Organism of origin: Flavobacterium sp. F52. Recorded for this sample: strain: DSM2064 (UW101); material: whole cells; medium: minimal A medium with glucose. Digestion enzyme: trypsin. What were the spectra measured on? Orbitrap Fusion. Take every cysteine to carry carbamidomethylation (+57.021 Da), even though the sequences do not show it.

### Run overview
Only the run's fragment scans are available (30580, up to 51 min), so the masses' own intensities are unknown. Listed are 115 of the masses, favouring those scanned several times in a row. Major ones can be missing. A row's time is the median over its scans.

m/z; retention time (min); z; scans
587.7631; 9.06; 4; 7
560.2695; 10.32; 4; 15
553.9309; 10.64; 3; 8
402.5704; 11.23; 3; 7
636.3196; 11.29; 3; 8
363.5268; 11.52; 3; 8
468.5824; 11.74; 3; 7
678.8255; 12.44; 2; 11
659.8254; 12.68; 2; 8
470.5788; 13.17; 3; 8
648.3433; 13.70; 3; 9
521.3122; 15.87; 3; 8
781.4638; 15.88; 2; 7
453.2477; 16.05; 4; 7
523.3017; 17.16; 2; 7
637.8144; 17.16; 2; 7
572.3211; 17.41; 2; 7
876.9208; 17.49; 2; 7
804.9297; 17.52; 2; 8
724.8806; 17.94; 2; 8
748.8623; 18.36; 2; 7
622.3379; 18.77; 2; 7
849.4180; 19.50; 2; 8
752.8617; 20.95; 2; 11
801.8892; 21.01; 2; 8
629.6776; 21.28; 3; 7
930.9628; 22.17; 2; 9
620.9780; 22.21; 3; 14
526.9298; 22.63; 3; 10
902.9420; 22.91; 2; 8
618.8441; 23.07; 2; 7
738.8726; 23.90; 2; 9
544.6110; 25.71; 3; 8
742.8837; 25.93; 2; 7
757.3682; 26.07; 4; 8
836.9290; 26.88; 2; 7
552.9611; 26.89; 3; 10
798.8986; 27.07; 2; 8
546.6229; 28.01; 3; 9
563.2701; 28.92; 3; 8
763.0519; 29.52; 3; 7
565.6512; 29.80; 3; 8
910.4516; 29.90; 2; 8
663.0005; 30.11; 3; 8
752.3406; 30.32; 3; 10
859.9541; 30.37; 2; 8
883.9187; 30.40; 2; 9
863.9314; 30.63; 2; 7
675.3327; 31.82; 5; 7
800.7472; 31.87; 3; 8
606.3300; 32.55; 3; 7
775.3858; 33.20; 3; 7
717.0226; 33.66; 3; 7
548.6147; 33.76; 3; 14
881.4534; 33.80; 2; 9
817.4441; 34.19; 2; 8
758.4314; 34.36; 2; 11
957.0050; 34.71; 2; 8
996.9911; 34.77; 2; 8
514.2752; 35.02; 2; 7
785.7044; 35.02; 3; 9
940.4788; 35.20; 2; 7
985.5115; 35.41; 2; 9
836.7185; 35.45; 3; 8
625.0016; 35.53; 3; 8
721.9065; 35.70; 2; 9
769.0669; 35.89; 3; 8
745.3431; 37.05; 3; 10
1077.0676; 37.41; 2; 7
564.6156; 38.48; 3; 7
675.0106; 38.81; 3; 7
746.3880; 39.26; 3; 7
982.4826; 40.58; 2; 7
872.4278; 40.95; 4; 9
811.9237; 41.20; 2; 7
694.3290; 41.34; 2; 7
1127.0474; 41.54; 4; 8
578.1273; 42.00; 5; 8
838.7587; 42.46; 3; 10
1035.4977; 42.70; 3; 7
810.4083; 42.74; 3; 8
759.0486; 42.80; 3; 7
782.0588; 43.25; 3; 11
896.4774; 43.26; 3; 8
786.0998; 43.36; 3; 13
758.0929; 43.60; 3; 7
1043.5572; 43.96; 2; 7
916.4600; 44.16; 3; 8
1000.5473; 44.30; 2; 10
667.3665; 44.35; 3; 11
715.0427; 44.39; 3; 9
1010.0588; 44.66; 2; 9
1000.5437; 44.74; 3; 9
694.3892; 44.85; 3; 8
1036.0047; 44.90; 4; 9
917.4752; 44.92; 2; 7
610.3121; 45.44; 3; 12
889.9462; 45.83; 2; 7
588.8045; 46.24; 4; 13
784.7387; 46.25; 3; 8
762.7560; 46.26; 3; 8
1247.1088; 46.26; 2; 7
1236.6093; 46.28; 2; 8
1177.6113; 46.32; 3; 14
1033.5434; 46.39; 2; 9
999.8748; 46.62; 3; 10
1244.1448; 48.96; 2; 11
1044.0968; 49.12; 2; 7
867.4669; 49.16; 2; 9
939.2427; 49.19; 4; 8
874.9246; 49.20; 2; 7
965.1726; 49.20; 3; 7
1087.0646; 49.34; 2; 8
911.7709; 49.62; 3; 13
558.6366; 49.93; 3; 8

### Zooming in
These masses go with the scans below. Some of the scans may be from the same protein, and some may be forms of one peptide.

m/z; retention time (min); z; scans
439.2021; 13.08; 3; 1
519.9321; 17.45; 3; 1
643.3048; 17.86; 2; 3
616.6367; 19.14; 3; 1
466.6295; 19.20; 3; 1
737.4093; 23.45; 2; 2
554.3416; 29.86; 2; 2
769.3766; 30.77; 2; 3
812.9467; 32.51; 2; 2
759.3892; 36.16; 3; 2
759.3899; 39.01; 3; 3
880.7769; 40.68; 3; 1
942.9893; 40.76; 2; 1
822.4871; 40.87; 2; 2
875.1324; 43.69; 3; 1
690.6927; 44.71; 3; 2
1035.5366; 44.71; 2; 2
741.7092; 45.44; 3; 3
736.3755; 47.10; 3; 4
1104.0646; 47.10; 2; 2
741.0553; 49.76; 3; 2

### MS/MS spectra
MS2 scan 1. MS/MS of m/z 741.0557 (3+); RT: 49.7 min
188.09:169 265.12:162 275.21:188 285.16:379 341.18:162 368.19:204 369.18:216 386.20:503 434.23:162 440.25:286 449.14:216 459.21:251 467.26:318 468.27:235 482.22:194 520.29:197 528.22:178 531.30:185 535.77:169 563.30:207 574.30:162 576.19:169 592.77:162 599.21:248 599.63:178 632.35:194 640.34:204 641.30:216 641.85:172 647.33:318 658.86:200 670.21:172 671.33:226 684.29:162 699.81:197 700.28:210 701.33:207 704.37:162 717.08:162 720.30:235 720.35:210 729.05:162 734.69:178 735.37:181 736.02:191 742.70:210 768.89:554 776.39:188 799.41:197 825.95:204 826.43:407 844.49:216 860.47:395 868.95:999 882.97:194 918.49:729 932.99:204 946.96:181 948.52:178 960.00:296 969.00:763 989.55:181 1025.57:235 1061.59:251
Assigned peaks:
mz,ion
275.21,y2+ +KK
860.47,y7+
704.37,y12++
768.89,y13++ +E
868.95,y15++ +SI
918.49,y16++ +V
969.00,y17++ +T
1025.57,y18++ +I
285.16,b3+ +GNI
386.20,b4+ +T
960.00,y17-H2O++
368.19,b4-H2O+
369.18,b4-NH3+
467.26,b5-H2O+
459.21,internal SIEE
First choice: GNITVSIEEFASIVDEEIKK
Conf.: 90%

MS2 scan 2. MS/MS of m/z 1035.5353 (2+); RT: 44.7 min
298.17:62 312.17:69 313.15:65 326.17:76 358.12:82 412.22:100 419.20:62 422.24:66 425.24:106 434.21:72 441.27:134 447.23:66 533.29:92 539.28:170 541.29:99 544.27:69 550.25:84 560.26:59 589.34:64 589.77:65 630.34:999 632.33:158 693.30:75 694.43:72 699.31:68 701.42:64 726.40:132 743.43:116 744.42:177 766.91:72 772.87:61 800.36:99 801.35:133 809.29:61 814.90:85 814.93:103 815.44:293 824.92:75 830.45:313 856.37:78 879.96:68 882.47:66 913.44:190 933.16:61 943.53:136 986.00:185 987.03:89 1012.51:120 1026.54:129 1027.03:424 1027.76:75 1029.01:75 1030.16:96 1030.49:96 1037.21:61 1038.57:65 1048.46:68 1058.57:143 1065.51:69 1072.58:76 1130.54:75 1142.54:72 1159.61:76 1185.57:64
Assigned peaks:
mz,ion
533.29,y4+
630.34,y5+ +P
743.43,y6+ +L
830.45,y7+ +S
943.53,y8+ +L
1058.57,y9+ +D
879.96,y15++
986.00,y17++ +PD
425.24,b4+
539.28,b5+ +N
699.31,b6+ +C
800.36,b7+ +T
913.44,b8+ +L
1012.51,b9+ +V
726.40,y6-NH3+
814.90,y14-NH3++
1026.54,parent-H2O++
1027.03,parent-NH3++
298.17,internal SLP
326.17,internal PDL
441.27,internal LVDL
First choice: VPDLNCTLVDLSLPMLNR
Conf.: 99%

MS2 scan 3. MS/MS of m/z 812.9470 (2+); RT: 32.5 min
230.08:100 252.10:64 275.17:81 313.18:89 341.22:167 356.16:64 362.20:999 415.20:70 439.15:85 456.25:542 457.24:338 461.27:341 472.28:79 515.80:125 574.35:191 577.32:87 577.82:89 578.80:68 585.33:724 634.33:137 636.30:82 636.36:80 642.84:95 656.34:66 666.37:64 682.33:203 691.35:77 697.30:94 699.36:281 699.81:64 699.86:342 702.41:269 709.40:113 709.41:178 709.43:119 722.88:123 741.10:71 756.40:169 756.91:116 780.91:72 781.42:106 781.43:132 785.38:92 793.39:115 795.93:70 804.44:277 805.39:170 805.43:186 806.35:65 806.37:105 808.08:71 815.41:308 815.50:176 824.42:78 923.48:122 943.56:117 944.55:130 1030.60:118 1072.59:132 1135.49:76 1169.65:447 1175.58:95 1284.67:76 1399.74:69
Assigned peaks:
mz,ion
275.17,y2+ +QK
362.20,y3+ +S
461.27,y4+ +V
574.35,y5+ +L
702.41,y6+ +Q
815.50,y7+ +L
943.56,y8+ +Q
472.28,y8++
1072.59,y9+ +E
1169.65,y10+ +P
585.33,y10++
1284.67,y11+ +D
642.84,y11++
699.86,y12++ +N
756.40,y13++ +L
341.22,b3+ +LLN
456.25,b4+ +D
682.33,b6+ +PE
923.48,b8+ +QL
634.33,y11-NH3++
691.35,y12-NH3++
804.44,parent-NH3++
230.08,internal ND
First choice: LLNDPEQLQLVSQK
Conf.: 99%

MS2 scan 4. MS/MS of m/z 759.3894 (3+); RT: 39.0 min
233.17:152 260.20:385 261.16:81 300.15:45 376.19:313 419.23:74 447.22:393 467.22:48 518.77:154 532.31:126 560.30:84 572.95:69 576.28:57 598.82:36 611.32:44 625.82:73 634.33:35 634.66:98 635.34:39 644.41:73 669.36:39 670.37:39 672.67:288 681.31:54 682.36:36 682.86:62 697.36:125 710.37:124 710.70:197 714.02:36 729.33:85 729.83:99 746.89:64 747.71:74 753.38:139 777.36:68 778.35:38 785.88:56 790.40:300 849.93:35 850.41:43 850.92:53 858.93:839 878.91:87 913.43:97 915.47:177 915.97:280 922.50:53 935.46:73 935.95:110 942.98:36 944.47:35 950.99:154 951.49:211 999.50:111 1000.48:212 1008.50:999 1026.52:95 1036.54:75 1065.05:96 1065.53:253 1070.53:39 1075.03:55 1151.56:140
Assigned peaks:
mz,ion
260.20,y2+ +LK
644.41,y5+ +RLD
922.50,y7+ +YD
1036.54,y8+ +N
518.77,y8++
1151.56,y9+ +D
576.28,y9++
625.82,y10++ +V
682.36,y11++ +L
746.89,y12++ +E
790.40,y13++ +S
858.93,y14++ +H
915.47,y15++ +I
950.99,y16++ +A
634.33,y16+++
1008.50,y17++ +D
672.67,y17+++
1065.05,y18++ +I
710.37,y18+++
261.16,b2+ +FI
376.19,b3+ +D
447.22,b4+ +A
560.30,b5+ +I
697.36,b6+ +H
913.43,b8+ +SE
1026.52,b9+ +L
1065.53,b18++
849.93,y14-H2O++
850.41,y14-NH3++
999.50,y17-H2O++
233.17,a2+
419.23,a4+
532.31,a5+
753.38,parent-H2O+++
300.15,internal IDA
467.22,internal IHSE
710.70,y18+++ 13C
915.97,y15++ 13C
951.49,y16++ 13C
First choice: FIDAIHSELVDNYDRLDLK
Conf.: 99%

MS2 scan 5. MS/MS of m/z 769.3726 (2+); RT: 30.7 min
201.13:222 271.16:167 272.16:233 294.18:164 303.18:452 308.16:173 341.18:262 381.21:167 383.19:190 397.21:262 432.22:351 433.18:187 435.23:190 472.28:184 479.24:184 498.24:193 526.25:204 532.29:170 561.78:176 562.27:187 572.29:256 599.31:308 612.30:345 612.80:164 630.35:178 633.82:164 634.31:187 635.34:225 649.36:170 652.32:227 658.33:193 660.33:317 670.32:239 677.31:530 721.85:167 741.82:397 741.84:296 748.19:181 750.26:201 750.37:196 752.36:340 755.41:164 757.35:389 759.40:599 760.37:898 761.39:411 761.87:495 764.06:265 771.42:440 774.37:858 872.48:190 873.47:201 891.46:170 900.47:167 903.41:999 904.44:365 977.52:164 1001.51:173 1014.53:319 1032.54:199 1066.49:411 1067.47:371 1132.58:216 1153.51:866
Assigned peaks:
mz,ion
432.22,y3+ +QER
660.33,y5+ +LD
774.37,y6+ +N
903.41,y7+ +E
1066.49,y8+ +Y
1153.51,y9+ +S
677.31,y11++ +SL
272.16,b3+ +ALS
472.28,b5+ +LS
635.34,b6+ +Y
757.35,y6-NH3+
760.37,parent-H2O++
First choice: ALSLSYENLDQER
Conf.: 99%

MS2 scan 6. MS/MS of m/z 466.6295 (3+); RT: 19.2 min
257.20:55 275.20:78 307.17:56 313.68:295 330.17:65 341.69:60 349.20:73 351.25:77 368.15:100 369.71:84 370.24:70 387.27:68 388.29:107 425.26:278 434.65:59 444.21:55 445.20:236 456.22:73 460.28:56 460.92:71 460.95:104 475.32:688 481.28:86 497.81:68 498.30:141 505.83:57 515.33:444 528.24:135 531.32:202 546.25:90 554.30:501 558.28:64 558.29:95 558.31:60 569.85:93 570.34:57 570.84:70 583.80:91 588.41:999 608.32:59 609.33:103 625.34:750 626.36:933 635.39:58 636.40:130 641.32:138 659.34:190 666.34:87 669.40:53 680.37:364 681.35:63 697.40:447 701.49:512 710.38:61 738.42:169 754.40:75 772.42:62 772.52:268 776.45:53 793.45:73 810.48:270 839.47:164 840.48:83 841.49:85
Assigned peaks:
mz,ion
275.20,y2+ +KK
388.29,y3+ +L
475.32,y4+ +S
588.41,y5+ +L
701.49,y6+ +L
351.25,y6++
772.52,y7+ +A
635.39,y11++
370.24,b3+ +KIQ
498.30,b4+ +Q
626.36,b5+ +Q
313.68,b5++
697.40,b6+ +A
349.20,b6++
810.48,b7+ +L
257.20,y2-H2O+
505.83,y9-H2O++
569.85,y10-H2O++
570.34,y10-NH3++
481.28,b4-NH3+
609.33,b5-NH3+
680.37,b6-NH3+
793.45,b7-NH3+
669.40,a6+
460.95,parent-NH3+++
456.22,internal QQQA
570.84,y10-NH3++ 13C
First choice: KIQQQALLSLKK
Conf.: 99%

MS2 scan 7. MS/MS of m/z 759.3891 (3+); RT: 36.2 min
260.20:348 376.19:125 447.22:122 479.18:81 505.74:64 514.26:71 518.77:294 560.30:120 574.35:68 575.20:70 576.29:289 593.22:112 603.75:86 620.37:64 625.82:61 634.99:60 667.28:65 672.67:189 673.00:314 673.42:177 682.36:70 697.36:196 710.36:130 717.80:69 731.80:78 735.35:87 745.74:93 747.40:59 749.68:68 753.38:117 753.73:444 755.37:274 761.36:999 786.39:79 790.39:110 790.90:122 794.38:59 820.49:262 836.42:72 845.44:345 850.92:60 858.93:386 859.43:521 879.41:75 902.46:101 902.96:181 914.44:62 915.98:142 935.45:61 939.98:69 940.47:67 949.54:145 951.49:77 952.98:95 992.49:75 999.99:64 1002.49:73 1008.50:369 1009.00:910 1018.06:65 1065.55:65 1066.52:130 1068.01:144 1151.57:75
The same precursor as scan 4, but 3 min earlier. Shared peaks include scan 4's y9+, y9++, y10++, y11++, y13++, y14++, y17++ and y17+++.
Assigned peaks:
mz,ion
260.20,y2+ +LK
518.77,y8++
1151.57,y9+ +D
576.29,y9++
625.82,y10++ +V
682.36,y11++ +L
790.39,y13++ +SE
858.93,y14++ +H
1008.50,y17++ +DAI
672.67,y17+++
376.19,b3+ +FID
447.22,b4+ +A
560.30,b5+ +I
697.36,b6+ +H
1009.00,b17++
999.99,b17-H2O++
753.38,parent-H2O+++
753.73,parent-NH3+++
673.00,y17+++ 13C
790.90,y13++ 13C
859.43,y14++ 13C
First choice: FIDAIHSELVDNYDRLDLK
Conf.: 99%

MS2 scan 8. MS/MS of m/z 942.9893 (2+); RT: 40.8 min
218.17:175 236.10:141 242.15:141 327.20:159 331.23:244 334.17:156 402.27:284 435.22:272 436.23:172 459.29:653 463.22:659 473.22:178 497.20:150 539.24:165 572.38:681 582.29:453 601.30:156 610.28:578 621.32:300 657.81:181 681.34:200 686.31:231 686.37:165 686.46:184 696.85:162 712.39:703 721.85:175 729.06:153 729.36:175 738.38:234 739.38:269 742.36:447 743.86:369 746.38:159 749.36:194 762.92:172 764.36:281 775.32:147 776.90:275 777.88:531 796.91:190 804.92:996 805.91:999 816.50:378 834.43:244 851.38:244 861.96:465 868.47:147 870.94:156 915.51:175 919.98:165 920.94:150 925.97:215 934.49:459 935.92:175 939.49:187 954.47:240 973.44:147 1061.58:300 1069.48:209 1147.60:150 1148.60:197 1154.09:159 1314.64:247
Assigned peaks:
mz,ion
331.23,y3+ +LAK
402.27,y4+ +A
459.29,y5+ +G
572.38,y6+ +L
816.50,y8+ +MI
1147.60,y11+ +SED
804.92,y15++
334.17,b3+ +YLG
463.22,b4+ +E
610.28,b5+ +F
738.38,b6+ +K
954.47,b8+ +SE
1069.48,b9+ +D
742.36,b13++
777.88,b14++ +A
834.43,b15++ +L
582.29,a5+
934.49,parent-NH3++
242.15,internal LGA
1148.60,y11+ 13C
First choice: YLGEFKSEDMILGALAK
Conf.: 99%

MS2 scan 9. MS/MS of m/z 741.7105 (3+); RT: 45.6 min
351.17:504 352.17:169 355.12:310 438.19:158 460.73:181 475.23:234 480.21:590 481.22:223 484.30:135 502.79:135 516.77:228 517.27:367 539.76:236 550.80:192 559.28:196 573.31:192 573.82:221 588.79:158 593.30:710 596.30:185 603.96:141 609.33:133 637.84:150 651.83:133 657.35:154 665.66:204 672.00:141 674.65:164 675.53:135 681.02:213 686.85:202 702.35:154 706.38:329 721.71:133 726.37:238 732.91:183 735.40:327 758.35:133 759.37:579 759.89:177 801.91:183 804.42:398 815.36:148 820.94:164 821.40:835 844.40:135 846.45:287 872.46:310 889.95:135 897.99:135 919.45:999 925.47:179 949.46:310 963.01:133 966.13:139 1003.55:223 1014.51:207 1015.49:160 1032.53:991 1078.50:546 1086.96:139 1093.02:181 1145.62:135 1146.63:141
Assigned peaks:
mz,ion
351.17,y3+ +GM(ox)K
480.21,y4+ +E
593.30,y5+ +I
706.38,y6+ +I
821.40,y7+ +D
949.46,y8+ +Q
1078.50,y9+ +E
539.76,y9++
596.30,y10++ +I
657.35,b6+
804.42,b7+ +F
919.45,b8+ +D
1032.53,b9+ +L
516.77,b9++
1145.62,b10+ +I
573.31,b10++
637.84,b11++ +E
759.37,b13++ +QD
872.46,b15++ +II
1014.51,b9-H2O+
1015.49,b9-NH3+
1146.63,b10+ 13C
First choice: NSVKEVFDLIEQDIIEGM(ox)K
Conf.: 99%

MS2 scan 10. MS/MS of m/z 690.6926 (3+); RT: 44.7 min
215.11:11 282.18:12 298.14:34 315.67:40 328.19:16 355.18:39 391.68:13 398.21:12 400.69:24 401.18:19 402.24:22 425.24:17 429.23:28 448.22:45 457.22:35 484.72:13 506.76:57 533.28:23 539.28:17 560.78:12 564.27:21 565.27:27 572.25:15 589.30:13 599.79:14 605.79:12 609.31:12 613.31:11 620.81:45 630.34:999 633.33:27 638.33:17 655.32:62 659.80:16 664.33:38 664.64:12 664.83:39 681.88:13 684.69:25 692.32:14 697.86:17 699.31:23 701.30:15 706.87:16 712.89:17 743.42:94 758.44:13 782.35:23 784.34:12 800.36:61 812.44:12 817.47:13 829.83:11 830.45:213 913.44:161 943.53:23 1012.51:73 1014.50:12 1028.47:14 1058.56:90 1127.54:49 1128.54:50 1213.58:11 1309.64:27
The same neutral mass as scan 2, at another charge and at about the same time. Recurring here: that scan's b8+, b9+, y4+, y5+, y6+, y7+, y8+ and y9+.
Assigned peaks:
mz,ion
402.24,y3+ +LNR
533.28,y4+ +M
630.34,y5+ +P
315.67,y5++
743.42,y6+ +L
830.45,y7+ +S
943.53,y8+ +L
1058.56,y9+ +D
425.24,b4+
539.28,b5+ +N
699.31,b6+ +C
800.36,b7+ +T
913.44,b8+ +L
1012.51,b9+ +V
1127.54,b10+ +D
613.31,y5-NH3+
812.44,y7-H2O+
782.35,b7-H2O+
1309.64,b12-H2O+
684.69,parent-H2O+++
429.23,internal TLVD
1128.54,b10+ 13C
First choice: VPDLNCTLVDLSLPMLNR
Conf.: 98%

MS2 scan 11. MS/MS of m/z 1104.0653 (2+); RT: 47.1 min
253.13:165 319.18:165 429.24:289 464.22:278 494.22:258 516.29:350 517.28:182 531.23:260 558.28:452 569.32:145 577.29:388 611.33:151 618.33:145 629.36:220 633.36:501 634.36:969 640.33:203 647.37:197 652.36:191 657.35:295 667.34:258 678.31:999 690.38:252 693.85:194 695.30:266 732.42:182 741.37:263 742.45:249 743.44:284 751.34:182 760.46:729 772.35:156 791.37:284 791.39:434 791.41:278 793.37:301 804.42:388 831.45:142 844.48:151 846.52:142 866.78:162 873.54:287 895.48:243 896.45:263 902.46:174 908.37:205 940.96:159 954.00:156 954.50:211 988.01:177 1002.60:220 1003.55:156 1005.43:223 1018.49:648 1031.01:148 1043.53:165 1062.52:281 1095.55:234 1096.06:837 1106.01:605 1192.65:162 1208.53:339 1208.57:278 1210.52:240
Relative to scan 9, this peptide measures about 15.99 Da lighter. The peaks in common include scan 9's b6+ and b7+. Shifted by that mass: scan 9's y4+ to 464.22, y5+ to 577.29, y6+ to 690.38, y9+ to 1062.52.
Assigned peaks:
mz,ion
464.22,y4+
577.29,y5+ +I
690.38,y6+ +I
1062.52,y9+ +EQD
954.00,y16++
429.24,b4+
558.28,b5+ +E
657.35,b6+ +V
804.42,b7+ +F
1031.01,b18++
693.85,y12-NH3++
640.33,b6-NH3+
629.36,a6+
1095.55,parent-NH3++
954.50,y16++ 13C
First choice: NSVKEVFDLIEQDIIEGMK
Conf.: 99%
Probable co-eluting peptide: SFISVLILQGMINDPSTDMK, charge 2, m/z 1105.06; its peaks: y4+ 494.22, y6+ 678.31, b7+ 760.46, b8+ 873.54, y11+ 1208.53

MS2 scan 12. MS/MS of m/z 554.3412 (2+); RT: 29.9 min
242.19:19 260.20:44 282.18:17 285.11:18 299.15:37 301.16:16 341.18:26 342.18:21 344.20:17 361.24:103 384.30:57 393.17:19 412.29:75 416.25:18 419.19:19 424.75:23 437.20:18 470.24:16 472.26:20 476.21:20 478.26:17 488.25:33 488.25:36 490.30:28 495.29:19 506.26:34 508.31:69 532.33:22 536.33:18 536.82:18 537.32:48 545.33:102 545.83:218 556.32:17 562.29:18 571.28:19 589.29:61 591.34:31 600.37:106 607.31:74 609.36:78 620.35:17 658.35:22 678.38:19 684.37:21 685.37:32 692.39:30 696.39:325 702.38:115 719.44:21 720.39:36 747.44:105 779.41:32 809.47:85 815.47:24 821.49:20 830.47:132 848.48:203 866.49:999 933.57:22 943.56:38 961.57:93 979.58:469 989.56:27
Assigned peaks:
mz,ion
260.20,y2+ +LK
361.24,y3+ +T
508.31,y4+ +F
609.36,y5+ +T
696.39,y6+ +S
809.47,y7+ +L
866.49,y8+ +G
979.58,y9+ +L
490.30,y9++
242.19,b2+ +KL
412.29,b4+ +GL
600.37,b6+ +ST
747.44,b7+ +F
848.48,b8+ +T
424.75,b8++
961.57,b9+ +L
591.34,y5-H2O+
678.38,y6-H2O+
282.18,b3-NH3+
830.47,b8-H2O+
943.56,b9-H2O+
384.30,a4+
719.44,a7+
933.57,a9+
545.33,parent-H2O++
545.83,parent-NH3++
437.20,internal STFT
First choice: KLGLSTFTLK
Conf.: 99%

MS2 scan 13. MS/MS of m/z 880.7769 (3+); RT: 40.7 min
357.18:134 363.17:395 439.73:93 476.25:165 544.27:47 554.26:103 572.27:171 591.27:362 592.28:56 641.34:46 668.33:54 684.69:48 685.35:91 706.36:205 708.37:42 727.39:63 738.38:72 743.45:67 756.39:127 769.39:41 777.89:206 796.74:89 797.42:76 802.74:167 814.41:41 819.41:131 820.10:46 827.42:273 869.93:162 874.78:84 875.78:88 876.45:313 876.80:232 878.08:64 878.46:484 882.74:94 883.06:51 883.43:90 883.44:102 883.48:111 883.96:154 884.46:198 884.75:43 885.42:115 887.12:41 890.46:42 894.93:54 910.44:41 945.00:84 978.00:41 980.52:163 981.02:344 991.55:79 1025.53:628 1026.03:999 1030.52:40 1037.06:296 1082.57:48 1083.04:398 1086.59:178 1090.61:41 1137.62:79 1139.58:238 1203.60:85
Assigned peaks:
mz,ion
706.36,y12++
819.41,y14++ +PE
869.93,y15++ +T
1025.53,y18++ +PTI
1083.04,y19++ +D
1139.58,y20++ +L
802.74,y21+++ +Q
363.17,b3+ +SFQ
476.25,b4+ +L
591.27,b5+ +D
756.39,b14++
874.78,parent-H2O+++
357.18,internal QLD
1026.03,y18++ 13C
First choice: SFQLDPTITPEPGKDVYTYLAER
Conf.: 90%

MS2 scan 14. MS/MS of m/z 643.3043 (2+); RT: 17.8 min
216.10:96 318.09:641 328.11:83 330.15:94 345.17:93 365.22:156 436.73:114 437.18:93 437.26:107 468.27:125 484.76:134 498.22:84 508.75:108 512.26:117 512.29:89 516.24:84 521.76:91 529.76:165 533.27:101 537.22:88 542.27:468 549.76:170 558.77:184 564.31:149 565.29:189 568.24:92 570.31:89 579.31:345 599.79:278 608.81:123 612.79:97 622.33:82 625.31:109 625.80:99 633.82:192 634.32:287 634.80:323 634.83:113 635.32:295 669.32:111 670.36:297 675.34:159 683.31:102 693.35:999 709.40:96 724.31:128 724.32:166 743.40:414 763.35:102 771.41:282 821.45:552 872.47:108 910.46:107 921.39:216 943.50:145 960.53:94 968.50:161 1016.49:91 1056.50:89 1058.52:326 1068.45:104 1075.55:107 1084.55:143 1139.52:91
Assigned peaks:
mz,ion
365.22,y3+ +FAK
564.31,y5+ +QA
693.35,y6+ +E
821.45,y7+ +K
484.76,y8++ +F
542.27,y9++ +D
599.79,y10++ +D
318.09,b3+ +SDD
921.39,b8+
1068.45,b9+ +F
675.34,y6-H2O+
533.27,y9-H2O++
First choice: SDDFKEQAFAK
Conf.: 99%

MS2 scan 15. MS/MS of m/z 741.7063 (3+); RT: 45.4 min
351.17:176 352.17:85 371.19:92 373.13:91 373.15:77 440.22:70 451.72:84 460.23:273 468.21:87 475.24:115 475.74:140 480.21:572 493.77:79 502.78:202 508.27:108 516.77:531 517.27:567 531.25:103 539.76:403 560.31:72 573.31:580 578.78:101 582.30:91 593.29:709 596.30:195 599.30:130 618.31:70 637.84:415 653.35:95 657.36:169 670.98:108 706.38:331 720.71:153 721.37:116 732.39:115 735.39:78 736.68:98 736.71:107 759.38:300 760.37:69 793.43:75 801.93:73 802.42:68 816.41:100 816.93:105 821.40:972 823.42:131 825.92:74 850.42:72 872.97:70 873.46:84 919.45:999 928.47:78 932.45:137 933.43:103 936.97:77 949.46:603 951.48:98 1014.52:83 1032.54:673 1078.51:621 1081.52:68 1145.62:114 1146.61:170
Same precursor as scan 9 and at about the same time. The peaks in common include scan 9's y4+, y5+, y6+, y7+, y8+, y9+, y9++ and y10++.
Assigned peaks:
mz,ion
351.17,y3+ +GM(ox)K
480.21,y4+ +E
593.29,y5+ +I
706.38,y6+ +I
821.40,y7+ +D
949.46,y8+ +Q
475.24,y8++
1078.51,y9+ +E
539.76,y9++
596.30,y10++ +I
657.36,b6+
919.45,b8+ +FD
460.23,b8++
1032.54,b9+ +L
516.77,b9++
1145.62,b10+ +I
573.31,b10++
637.84,b11++ +E
759.38,b13++ +QD
936.97,b16++ +IIE
932.45,y8-NH3+
531.25,y9-NH3++
451.72,b8-NH3++
1014.52,b9-H2O+
928.47,b16-NH3++
371.19,internal IEQ
373.13,internal EQD
517.27,b9++ 13C
First choice: NSVKEVFDLIEQDIIEGM(ox)K
Conf.: 99%

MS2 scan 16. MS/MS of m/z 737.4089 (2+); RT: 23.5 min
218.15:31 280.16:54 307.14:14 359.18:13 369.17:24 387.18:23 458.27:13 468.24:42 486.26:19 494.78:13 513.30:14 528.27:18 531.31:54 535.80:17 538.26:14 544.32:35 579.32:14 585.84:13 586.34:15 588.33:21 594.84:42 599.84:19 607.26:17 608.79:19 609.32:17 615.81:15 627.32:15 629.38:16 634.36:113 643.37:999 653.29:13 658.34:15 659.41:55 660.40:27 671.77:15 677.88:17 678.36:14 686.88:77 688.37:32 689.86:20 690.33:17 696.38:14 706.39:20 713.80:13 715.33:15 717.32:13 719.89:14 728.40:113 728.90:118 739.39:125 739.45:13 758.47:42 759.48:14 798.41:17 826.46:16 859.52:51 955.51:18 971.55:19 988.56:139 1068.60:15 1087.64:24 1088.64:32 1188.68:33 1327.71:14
Assigned peaks:
mz,ion
218.15,y2+ +AK
531.31,y5+ +AEI
659.41,y6+ +K
758.47,y7+ +V
859.52,y8+ +T
988.56,y9+ +E
494.78,y9++
1087.64,y10+ +V
544.32,y10++
1188.68,y11+ +T
594.84,y11++
643.37,y12++ +P
686.88,y13++ +S
387.18,b4+
486.26,b5+ +V
1327.71,b13+
513.30,y5-H2O+
971.55,y9-NH3+
535.80,y10-NH3++
585.84,y11-H2O++
586.34,y11-NH3++
634.36,y12-H2O++
677.88,y13-H2O++
678.36,y13-NH3++
369.17,b4-H2O+
468.24,b5-H2O+
728.40,parent-H2O++
728.90,parent-NH3++
528.27,internal PTVET
1088.64,y10+ 13C
First choice: TSPTVETVKAEIAK
Conf.: 99%

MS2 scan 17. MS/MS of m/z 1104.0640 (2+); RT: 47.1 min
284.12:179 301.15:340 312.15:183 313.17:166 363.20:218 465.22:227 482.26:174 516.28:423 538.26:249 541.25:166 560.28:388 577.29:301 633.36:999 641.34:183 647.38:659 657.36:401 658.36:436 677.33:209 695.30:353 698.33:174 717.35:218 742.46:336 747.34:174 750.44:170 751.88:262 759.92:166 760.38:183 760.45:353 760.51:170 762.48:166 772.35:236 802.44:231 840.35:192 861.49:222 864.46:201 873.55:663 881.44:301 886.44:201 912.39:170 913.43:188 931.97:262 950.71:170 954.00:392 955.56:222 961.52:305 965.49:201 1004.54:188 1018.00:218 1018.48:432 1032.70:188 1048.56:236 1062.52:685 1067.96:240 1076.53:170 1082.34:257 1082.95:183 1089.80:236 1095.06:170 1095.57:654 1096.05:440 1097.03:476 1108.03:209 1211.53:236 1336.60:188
The same precursor as scan 11 and at about the same time. Recurring here: scan 11's b6+, y9+ and y16++.
Assigned peaks:
mz,ion
1062.52,y9+
954.00,y16++
301.15,b3+ +NSV
657.36,b6+ +KEV
965.49,b17++
560.28,y5-NH3+
881.44,y15-NH3++
284.12,b3-NH3+
541.25,b5-NH3+
1095.06,parent-H2O++
First choice: NSVKEVFDLIEQDIIEGMK
Conf.: 90%

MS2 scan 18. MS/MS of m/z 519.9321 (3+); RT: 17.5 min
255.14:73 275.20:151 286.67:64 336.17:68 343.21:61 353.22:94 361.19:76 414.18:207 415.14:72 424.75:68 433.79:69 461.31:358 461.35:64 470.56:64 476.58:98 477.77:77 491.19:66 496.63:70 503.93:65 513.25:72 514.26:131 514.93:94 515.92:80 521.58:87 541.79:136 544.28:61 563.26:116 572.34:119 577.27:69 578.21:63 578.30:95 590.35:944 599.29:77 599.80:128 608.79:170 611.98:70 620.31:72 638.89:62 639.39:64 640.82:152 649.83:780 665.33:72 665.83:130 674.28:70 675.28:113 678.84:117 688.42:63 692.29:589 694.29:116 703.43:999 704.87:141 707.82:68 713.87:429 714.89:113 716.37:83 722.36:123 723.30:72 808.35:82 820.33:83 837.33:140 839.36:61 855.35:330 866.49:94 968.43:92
Assigned peaks:
mz,ion
275.20,y2+ +KK
461.31,y4+ +SV
590.35,y5+ +E
703.43,y6+ +L
866.49,y7+ +Y
541.79,y9++ +ES
599.29,y10++ +D
649.83,y11++ +T
713.87,y12++ +K
361.19,b3+ +MKT
692.29,b6+ +DES
855.35,b7+ +Y
968.43,b8+ +L
572.34,y5-H2O+
286.67,y5-H2O++
343.21,y6-H2O++
424.75,y7-H2O++
640.82,y11-H2O++
704.87,y12-H2O++
674.28,b6-H2O+
837.33,b7-H2O+
514.26,parent-NH3+++
First choice: MKTDESYLESVKK
Conf.: 99%

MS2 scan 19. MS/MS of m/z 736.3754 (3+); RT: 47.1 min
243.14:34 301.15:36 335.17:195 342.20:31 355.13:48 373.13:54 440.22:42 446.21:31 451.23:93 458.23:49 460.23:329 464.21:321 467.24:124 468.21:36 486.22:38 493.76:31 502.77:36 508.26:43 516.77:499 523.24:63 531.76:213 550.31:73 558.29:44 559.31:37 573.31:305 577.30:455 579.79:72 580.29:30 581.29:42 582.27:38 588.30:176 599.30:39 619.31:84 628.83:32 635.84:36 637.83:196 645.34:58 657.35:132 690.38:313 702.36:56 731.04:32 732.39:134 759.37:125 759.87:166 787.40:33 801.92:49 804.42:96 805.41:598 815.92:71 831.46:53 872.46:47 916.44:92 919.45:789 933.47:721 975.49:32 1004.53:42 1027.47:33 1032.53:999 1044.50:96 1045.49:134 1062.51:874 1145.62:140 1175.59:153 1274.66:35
The same neutral mass as scan 17, at another charge and at about the same time. Shared peaks include that scan's b3+, b6+ and y9+.
Assigned peaks:
mz,ion
335.17,y3+ +GMK
464.21,y4+ +E
577.30,y5+ +I
690.38,y6+ +I
805.41,y7+ +D
933.47,y8+ +Q
467.24,y8++
1062.51,y9+ +E
531.76,y9++
1175.59,y10+ +I
588.30,y10++
301.15,b3+ +NSV
558.29,b5+ +KE
657.35,b6+ +V
804.42,b7+ +F
919.45,b8+ +D
460.23,b8++
1032.53,b9+ +L
516.77,b9++
1145.62,b10+ +I
573.31,b10++
1274.66,b11+ +E
637.83,b11++
759.37,b13++ +QD
815.92,b14++ +I
872.46,b15++ +I
446.21,y4-H2O+
916.44,y8-NH3+
458.23,y8-H2O++
1044.50,y9-H2O+
1045.49,y9-NH3+
523.24,y9-NH3++
635.84,y11-H2O++
787.40,b7-NH3+
451.23,b8-H2O++
508.26,b9-NH3++
628.83,b11-H2O++
342.20,internal DLI
355.13,internal EQD-H2O
373.13,internal EQD
486.22,internal IEQD
759.87,b13++ 13C
First choice: NSVKEVFDLIEQDIIEGMK
Conf.: 99%

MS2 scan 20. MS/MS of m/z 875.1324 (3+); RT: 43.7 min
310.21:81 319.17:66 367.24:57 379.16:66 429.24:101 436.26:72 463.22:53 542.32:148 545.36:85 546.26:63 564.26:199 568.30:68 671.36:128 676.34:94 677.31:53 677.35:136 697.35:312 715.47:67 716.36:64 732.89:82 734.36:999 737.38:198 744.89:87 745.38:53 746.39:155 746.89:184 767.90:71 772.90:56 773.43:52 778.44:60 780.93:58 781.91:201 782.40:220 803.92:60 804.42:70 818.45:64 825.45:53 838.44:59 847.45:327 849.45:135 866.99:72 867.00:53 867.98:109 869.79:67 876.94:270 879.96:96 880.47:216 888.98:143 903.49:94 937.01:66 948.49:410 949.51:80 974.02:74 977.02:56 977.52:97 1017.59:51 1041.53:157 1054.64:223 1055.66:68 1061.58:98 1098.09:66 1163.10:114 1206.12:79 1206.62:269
Assigned peaks:
mz,ion
463.22,y5+
564.26,y6+ +T
677.35,y7+ +I
734.36,y8+ +G
847.45,y9+ +I
948.49,y10+ +T
1061.58,y11+ +L
803.92,y16++
867.98,y17++ +K
903.49,y18++ +A
977.02,y19++ +F
1041.53,y20++ +E
1098.09,y21++ +I
1206.12,y23++ +SE
804.42,y23+++
429.24,b4+
542.32,b5+ +I
671.36,b6+ +E
818.45,b7+ +F
746.39,b13++
781.91,b14++ +A
838.44,b15++ +L
888.98,b16++ +T
974.02,b18++ +IG
546.26,y6-H2O+
716.36,y8-H2O+
746.89,y15-NH3++
737.38,b13-H2O++
772.90,b14-H2O++
879.96,b16-H2O++
880.47,b16-NH3++
937.01,b17-NH3++
782.40,b14++ 13C
977.52,y19++ 13C
First choice: VISEIEFAKPFTEALTIGITGSN(deam)GK
Conf.: 90%

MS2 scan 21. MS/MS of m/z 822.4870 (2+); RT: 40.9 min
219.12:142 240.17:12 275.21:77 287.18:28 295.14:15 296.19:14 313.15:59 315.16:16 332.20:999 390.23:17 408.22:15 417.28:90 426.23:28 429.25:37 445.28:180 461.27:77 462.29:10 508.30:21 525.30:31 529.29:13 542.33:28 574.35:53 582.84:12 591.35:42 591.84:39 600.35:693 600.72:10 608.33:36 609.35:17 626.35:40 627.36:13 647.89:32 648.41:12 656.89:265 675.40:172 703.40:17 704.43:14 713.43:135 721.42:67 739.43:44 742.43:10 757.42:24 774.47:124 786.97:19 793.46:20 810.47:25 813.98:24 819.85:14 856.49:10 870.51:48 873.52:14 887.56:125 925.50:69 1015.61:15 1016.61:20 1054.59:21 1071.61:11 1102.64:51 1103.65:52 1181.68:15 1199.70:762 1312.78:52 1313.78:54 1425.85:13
Assigned peaks:
mz,ion
275.21,y2+ +KK
390.23,y3+ +D
461.27,y4+ +A
574.35,y5+ +I
675.40,y6+ +T
774.47,y7+ +V
887.56,y8+ +L
1015.61,y9+ +Q
1102.64,y10+ +S
1199.70,y11+ +P
600.35,y11++
1312.78,y12+ +L
656.89,y12++
1425.85,y13+ +L
713.43,y13++
786.97,y14++ +F
332.20,b3+ +AFL
445.28,b4+ +L
542.33,b5+ +P
757.42,b7+ +SQ
870.51,b8+ +L
1181.68,y11-H2O+
591.35,y11-H2O++
591.84,y11-NH3++
647.89,y12-H2O++
704.43,y13-H2O++
417.28,a4+
813.98,parent-NH3++
313.15,internal PSQ
426.23,internal LPSQ
525.30,internal PSQLV
626.35,internal PSQLVT
1103.65,y10+ 13C
1313.78,y12+ 13C
First choice: AFLLPSQLVTIADKK
Conf.: 99%

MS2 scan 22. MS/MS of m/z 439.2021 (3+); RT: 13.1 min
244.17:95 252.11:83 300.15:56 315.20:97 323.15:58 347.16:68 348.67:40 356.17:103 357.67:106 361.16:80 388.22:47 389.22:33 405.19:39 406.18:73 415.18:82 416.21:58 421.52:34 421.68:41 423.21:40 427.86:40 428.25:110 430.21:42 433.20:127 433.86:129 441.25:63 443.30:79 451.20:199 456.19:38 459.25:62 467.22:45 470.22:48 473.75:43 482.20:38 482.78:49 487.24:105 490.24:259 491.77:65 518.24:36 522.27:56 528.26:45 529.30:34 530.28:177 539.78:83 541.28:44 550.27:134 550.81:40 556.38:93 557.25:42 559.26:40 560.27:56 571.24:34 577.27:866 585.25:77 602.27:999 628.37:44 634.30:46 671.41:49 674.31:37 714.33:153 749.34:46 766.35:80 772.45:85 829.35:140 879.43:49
Assigned peaks:
mz,ion
490.24,y3+ +WER
577.27,y4+ +S
714.33,y5+ +H
357.67,y5++
829.35,y6+ +D
415.18,y6++
416.21,b4+
487.24,b5+ +A
602.27,b6+ +D
571.24,b10++
559.26,y4-H2O+
348.67,y5-H2O++
406.18,y6-H2O++
470.22,b5-NH3+
585.25,b6-NH3+
361.16,b7-H2O++
459.25,a5+
433.20,parent-H2O+++
First choice: RGMAADHSWER
Conf.: 99%

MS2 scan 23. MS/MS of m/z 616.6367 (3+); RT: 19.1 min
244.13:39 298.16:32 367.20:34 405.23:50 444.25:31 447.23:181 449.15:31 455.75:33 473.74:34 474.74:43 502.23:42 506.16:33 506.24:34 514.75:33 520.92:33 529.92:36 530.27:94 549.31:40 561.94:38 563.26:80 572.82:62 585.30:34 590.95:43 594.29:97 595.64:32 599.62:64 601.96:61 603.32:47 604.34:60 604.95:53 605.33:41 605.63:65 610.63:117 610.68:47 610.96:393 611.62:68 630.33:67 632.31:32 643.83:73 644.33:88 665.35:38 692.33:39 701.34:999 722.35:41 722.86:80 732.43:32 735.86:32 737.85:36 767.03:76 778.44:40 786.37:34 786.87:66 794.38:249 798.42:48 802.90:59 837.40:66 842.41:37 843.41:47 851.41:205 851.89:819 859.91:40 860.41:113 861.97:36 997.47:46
Assigned peaks:
mz,ion
447.23,y3+ +WNK
473.74,y7++
722.35,y12++
405.23,b3+ +FTR
603.32,b5+ +PT
594.29,b10++
643.83,b11++ +V
701.34,b12++ +D
794.38,b13++ +W
851.41,b14++ +N
244.13,y2-NH3+
585.30,b5-H2O+
692.33,b12-H2O++
842.41,b14-H2O++
610.63,parent-H2O+++
610.96,parent-NH3+++
644.33,b11++ 13C
First choice: FTRPTPSDREVDWNK
Conf.: 99%

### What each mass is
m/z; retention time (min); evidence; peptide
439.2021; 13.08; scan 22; RGMAADHSWER
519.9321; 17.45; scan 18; MKTDESYLESVKK
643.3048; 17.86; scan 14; SDDFKEQAFAK
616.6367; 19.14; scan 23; FTRPTPSDREVDWNK
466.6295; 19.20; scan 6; KIQQQALLSLKK
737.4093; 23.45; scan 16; TSPTVETVKAEIAK
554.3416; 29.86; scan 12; KLGLSTFTLK
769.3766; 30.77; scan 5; ALSLSYENLDQER
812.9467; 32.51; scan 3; LLNDPEQLQLVSQK
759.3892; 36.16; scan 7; FIDAIHSELVDNYDRLDLK
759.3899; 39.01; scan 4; FIDAIHSELVDNYDRLDLK
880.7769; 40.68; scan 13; SFQLDPTITPEPGKDVYTYLAER
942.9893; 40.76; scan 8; YLGEFKSEDMILGALAK
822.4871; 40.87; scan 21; AFLLPSQLVTIADKK
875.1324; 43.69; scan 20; VISEIEFAKPFTEALTIGITGSN(deam)GK
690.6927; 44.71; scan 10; VPDLNCTLVDLSLPMLNR
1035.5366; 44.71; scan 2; VPDLNCTLVDLSLPMLNR
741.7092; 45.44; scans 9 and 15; NSVKEVFDLIEQDIIEGM(ox)K
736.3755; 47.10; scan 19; NSVKEVFDLIEQDIIEGMK
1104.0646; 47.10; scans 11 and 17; NSVKEVFDLIEQDIIEGMK
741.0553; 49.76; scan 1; GNITVSIEEFASIVDEEIKK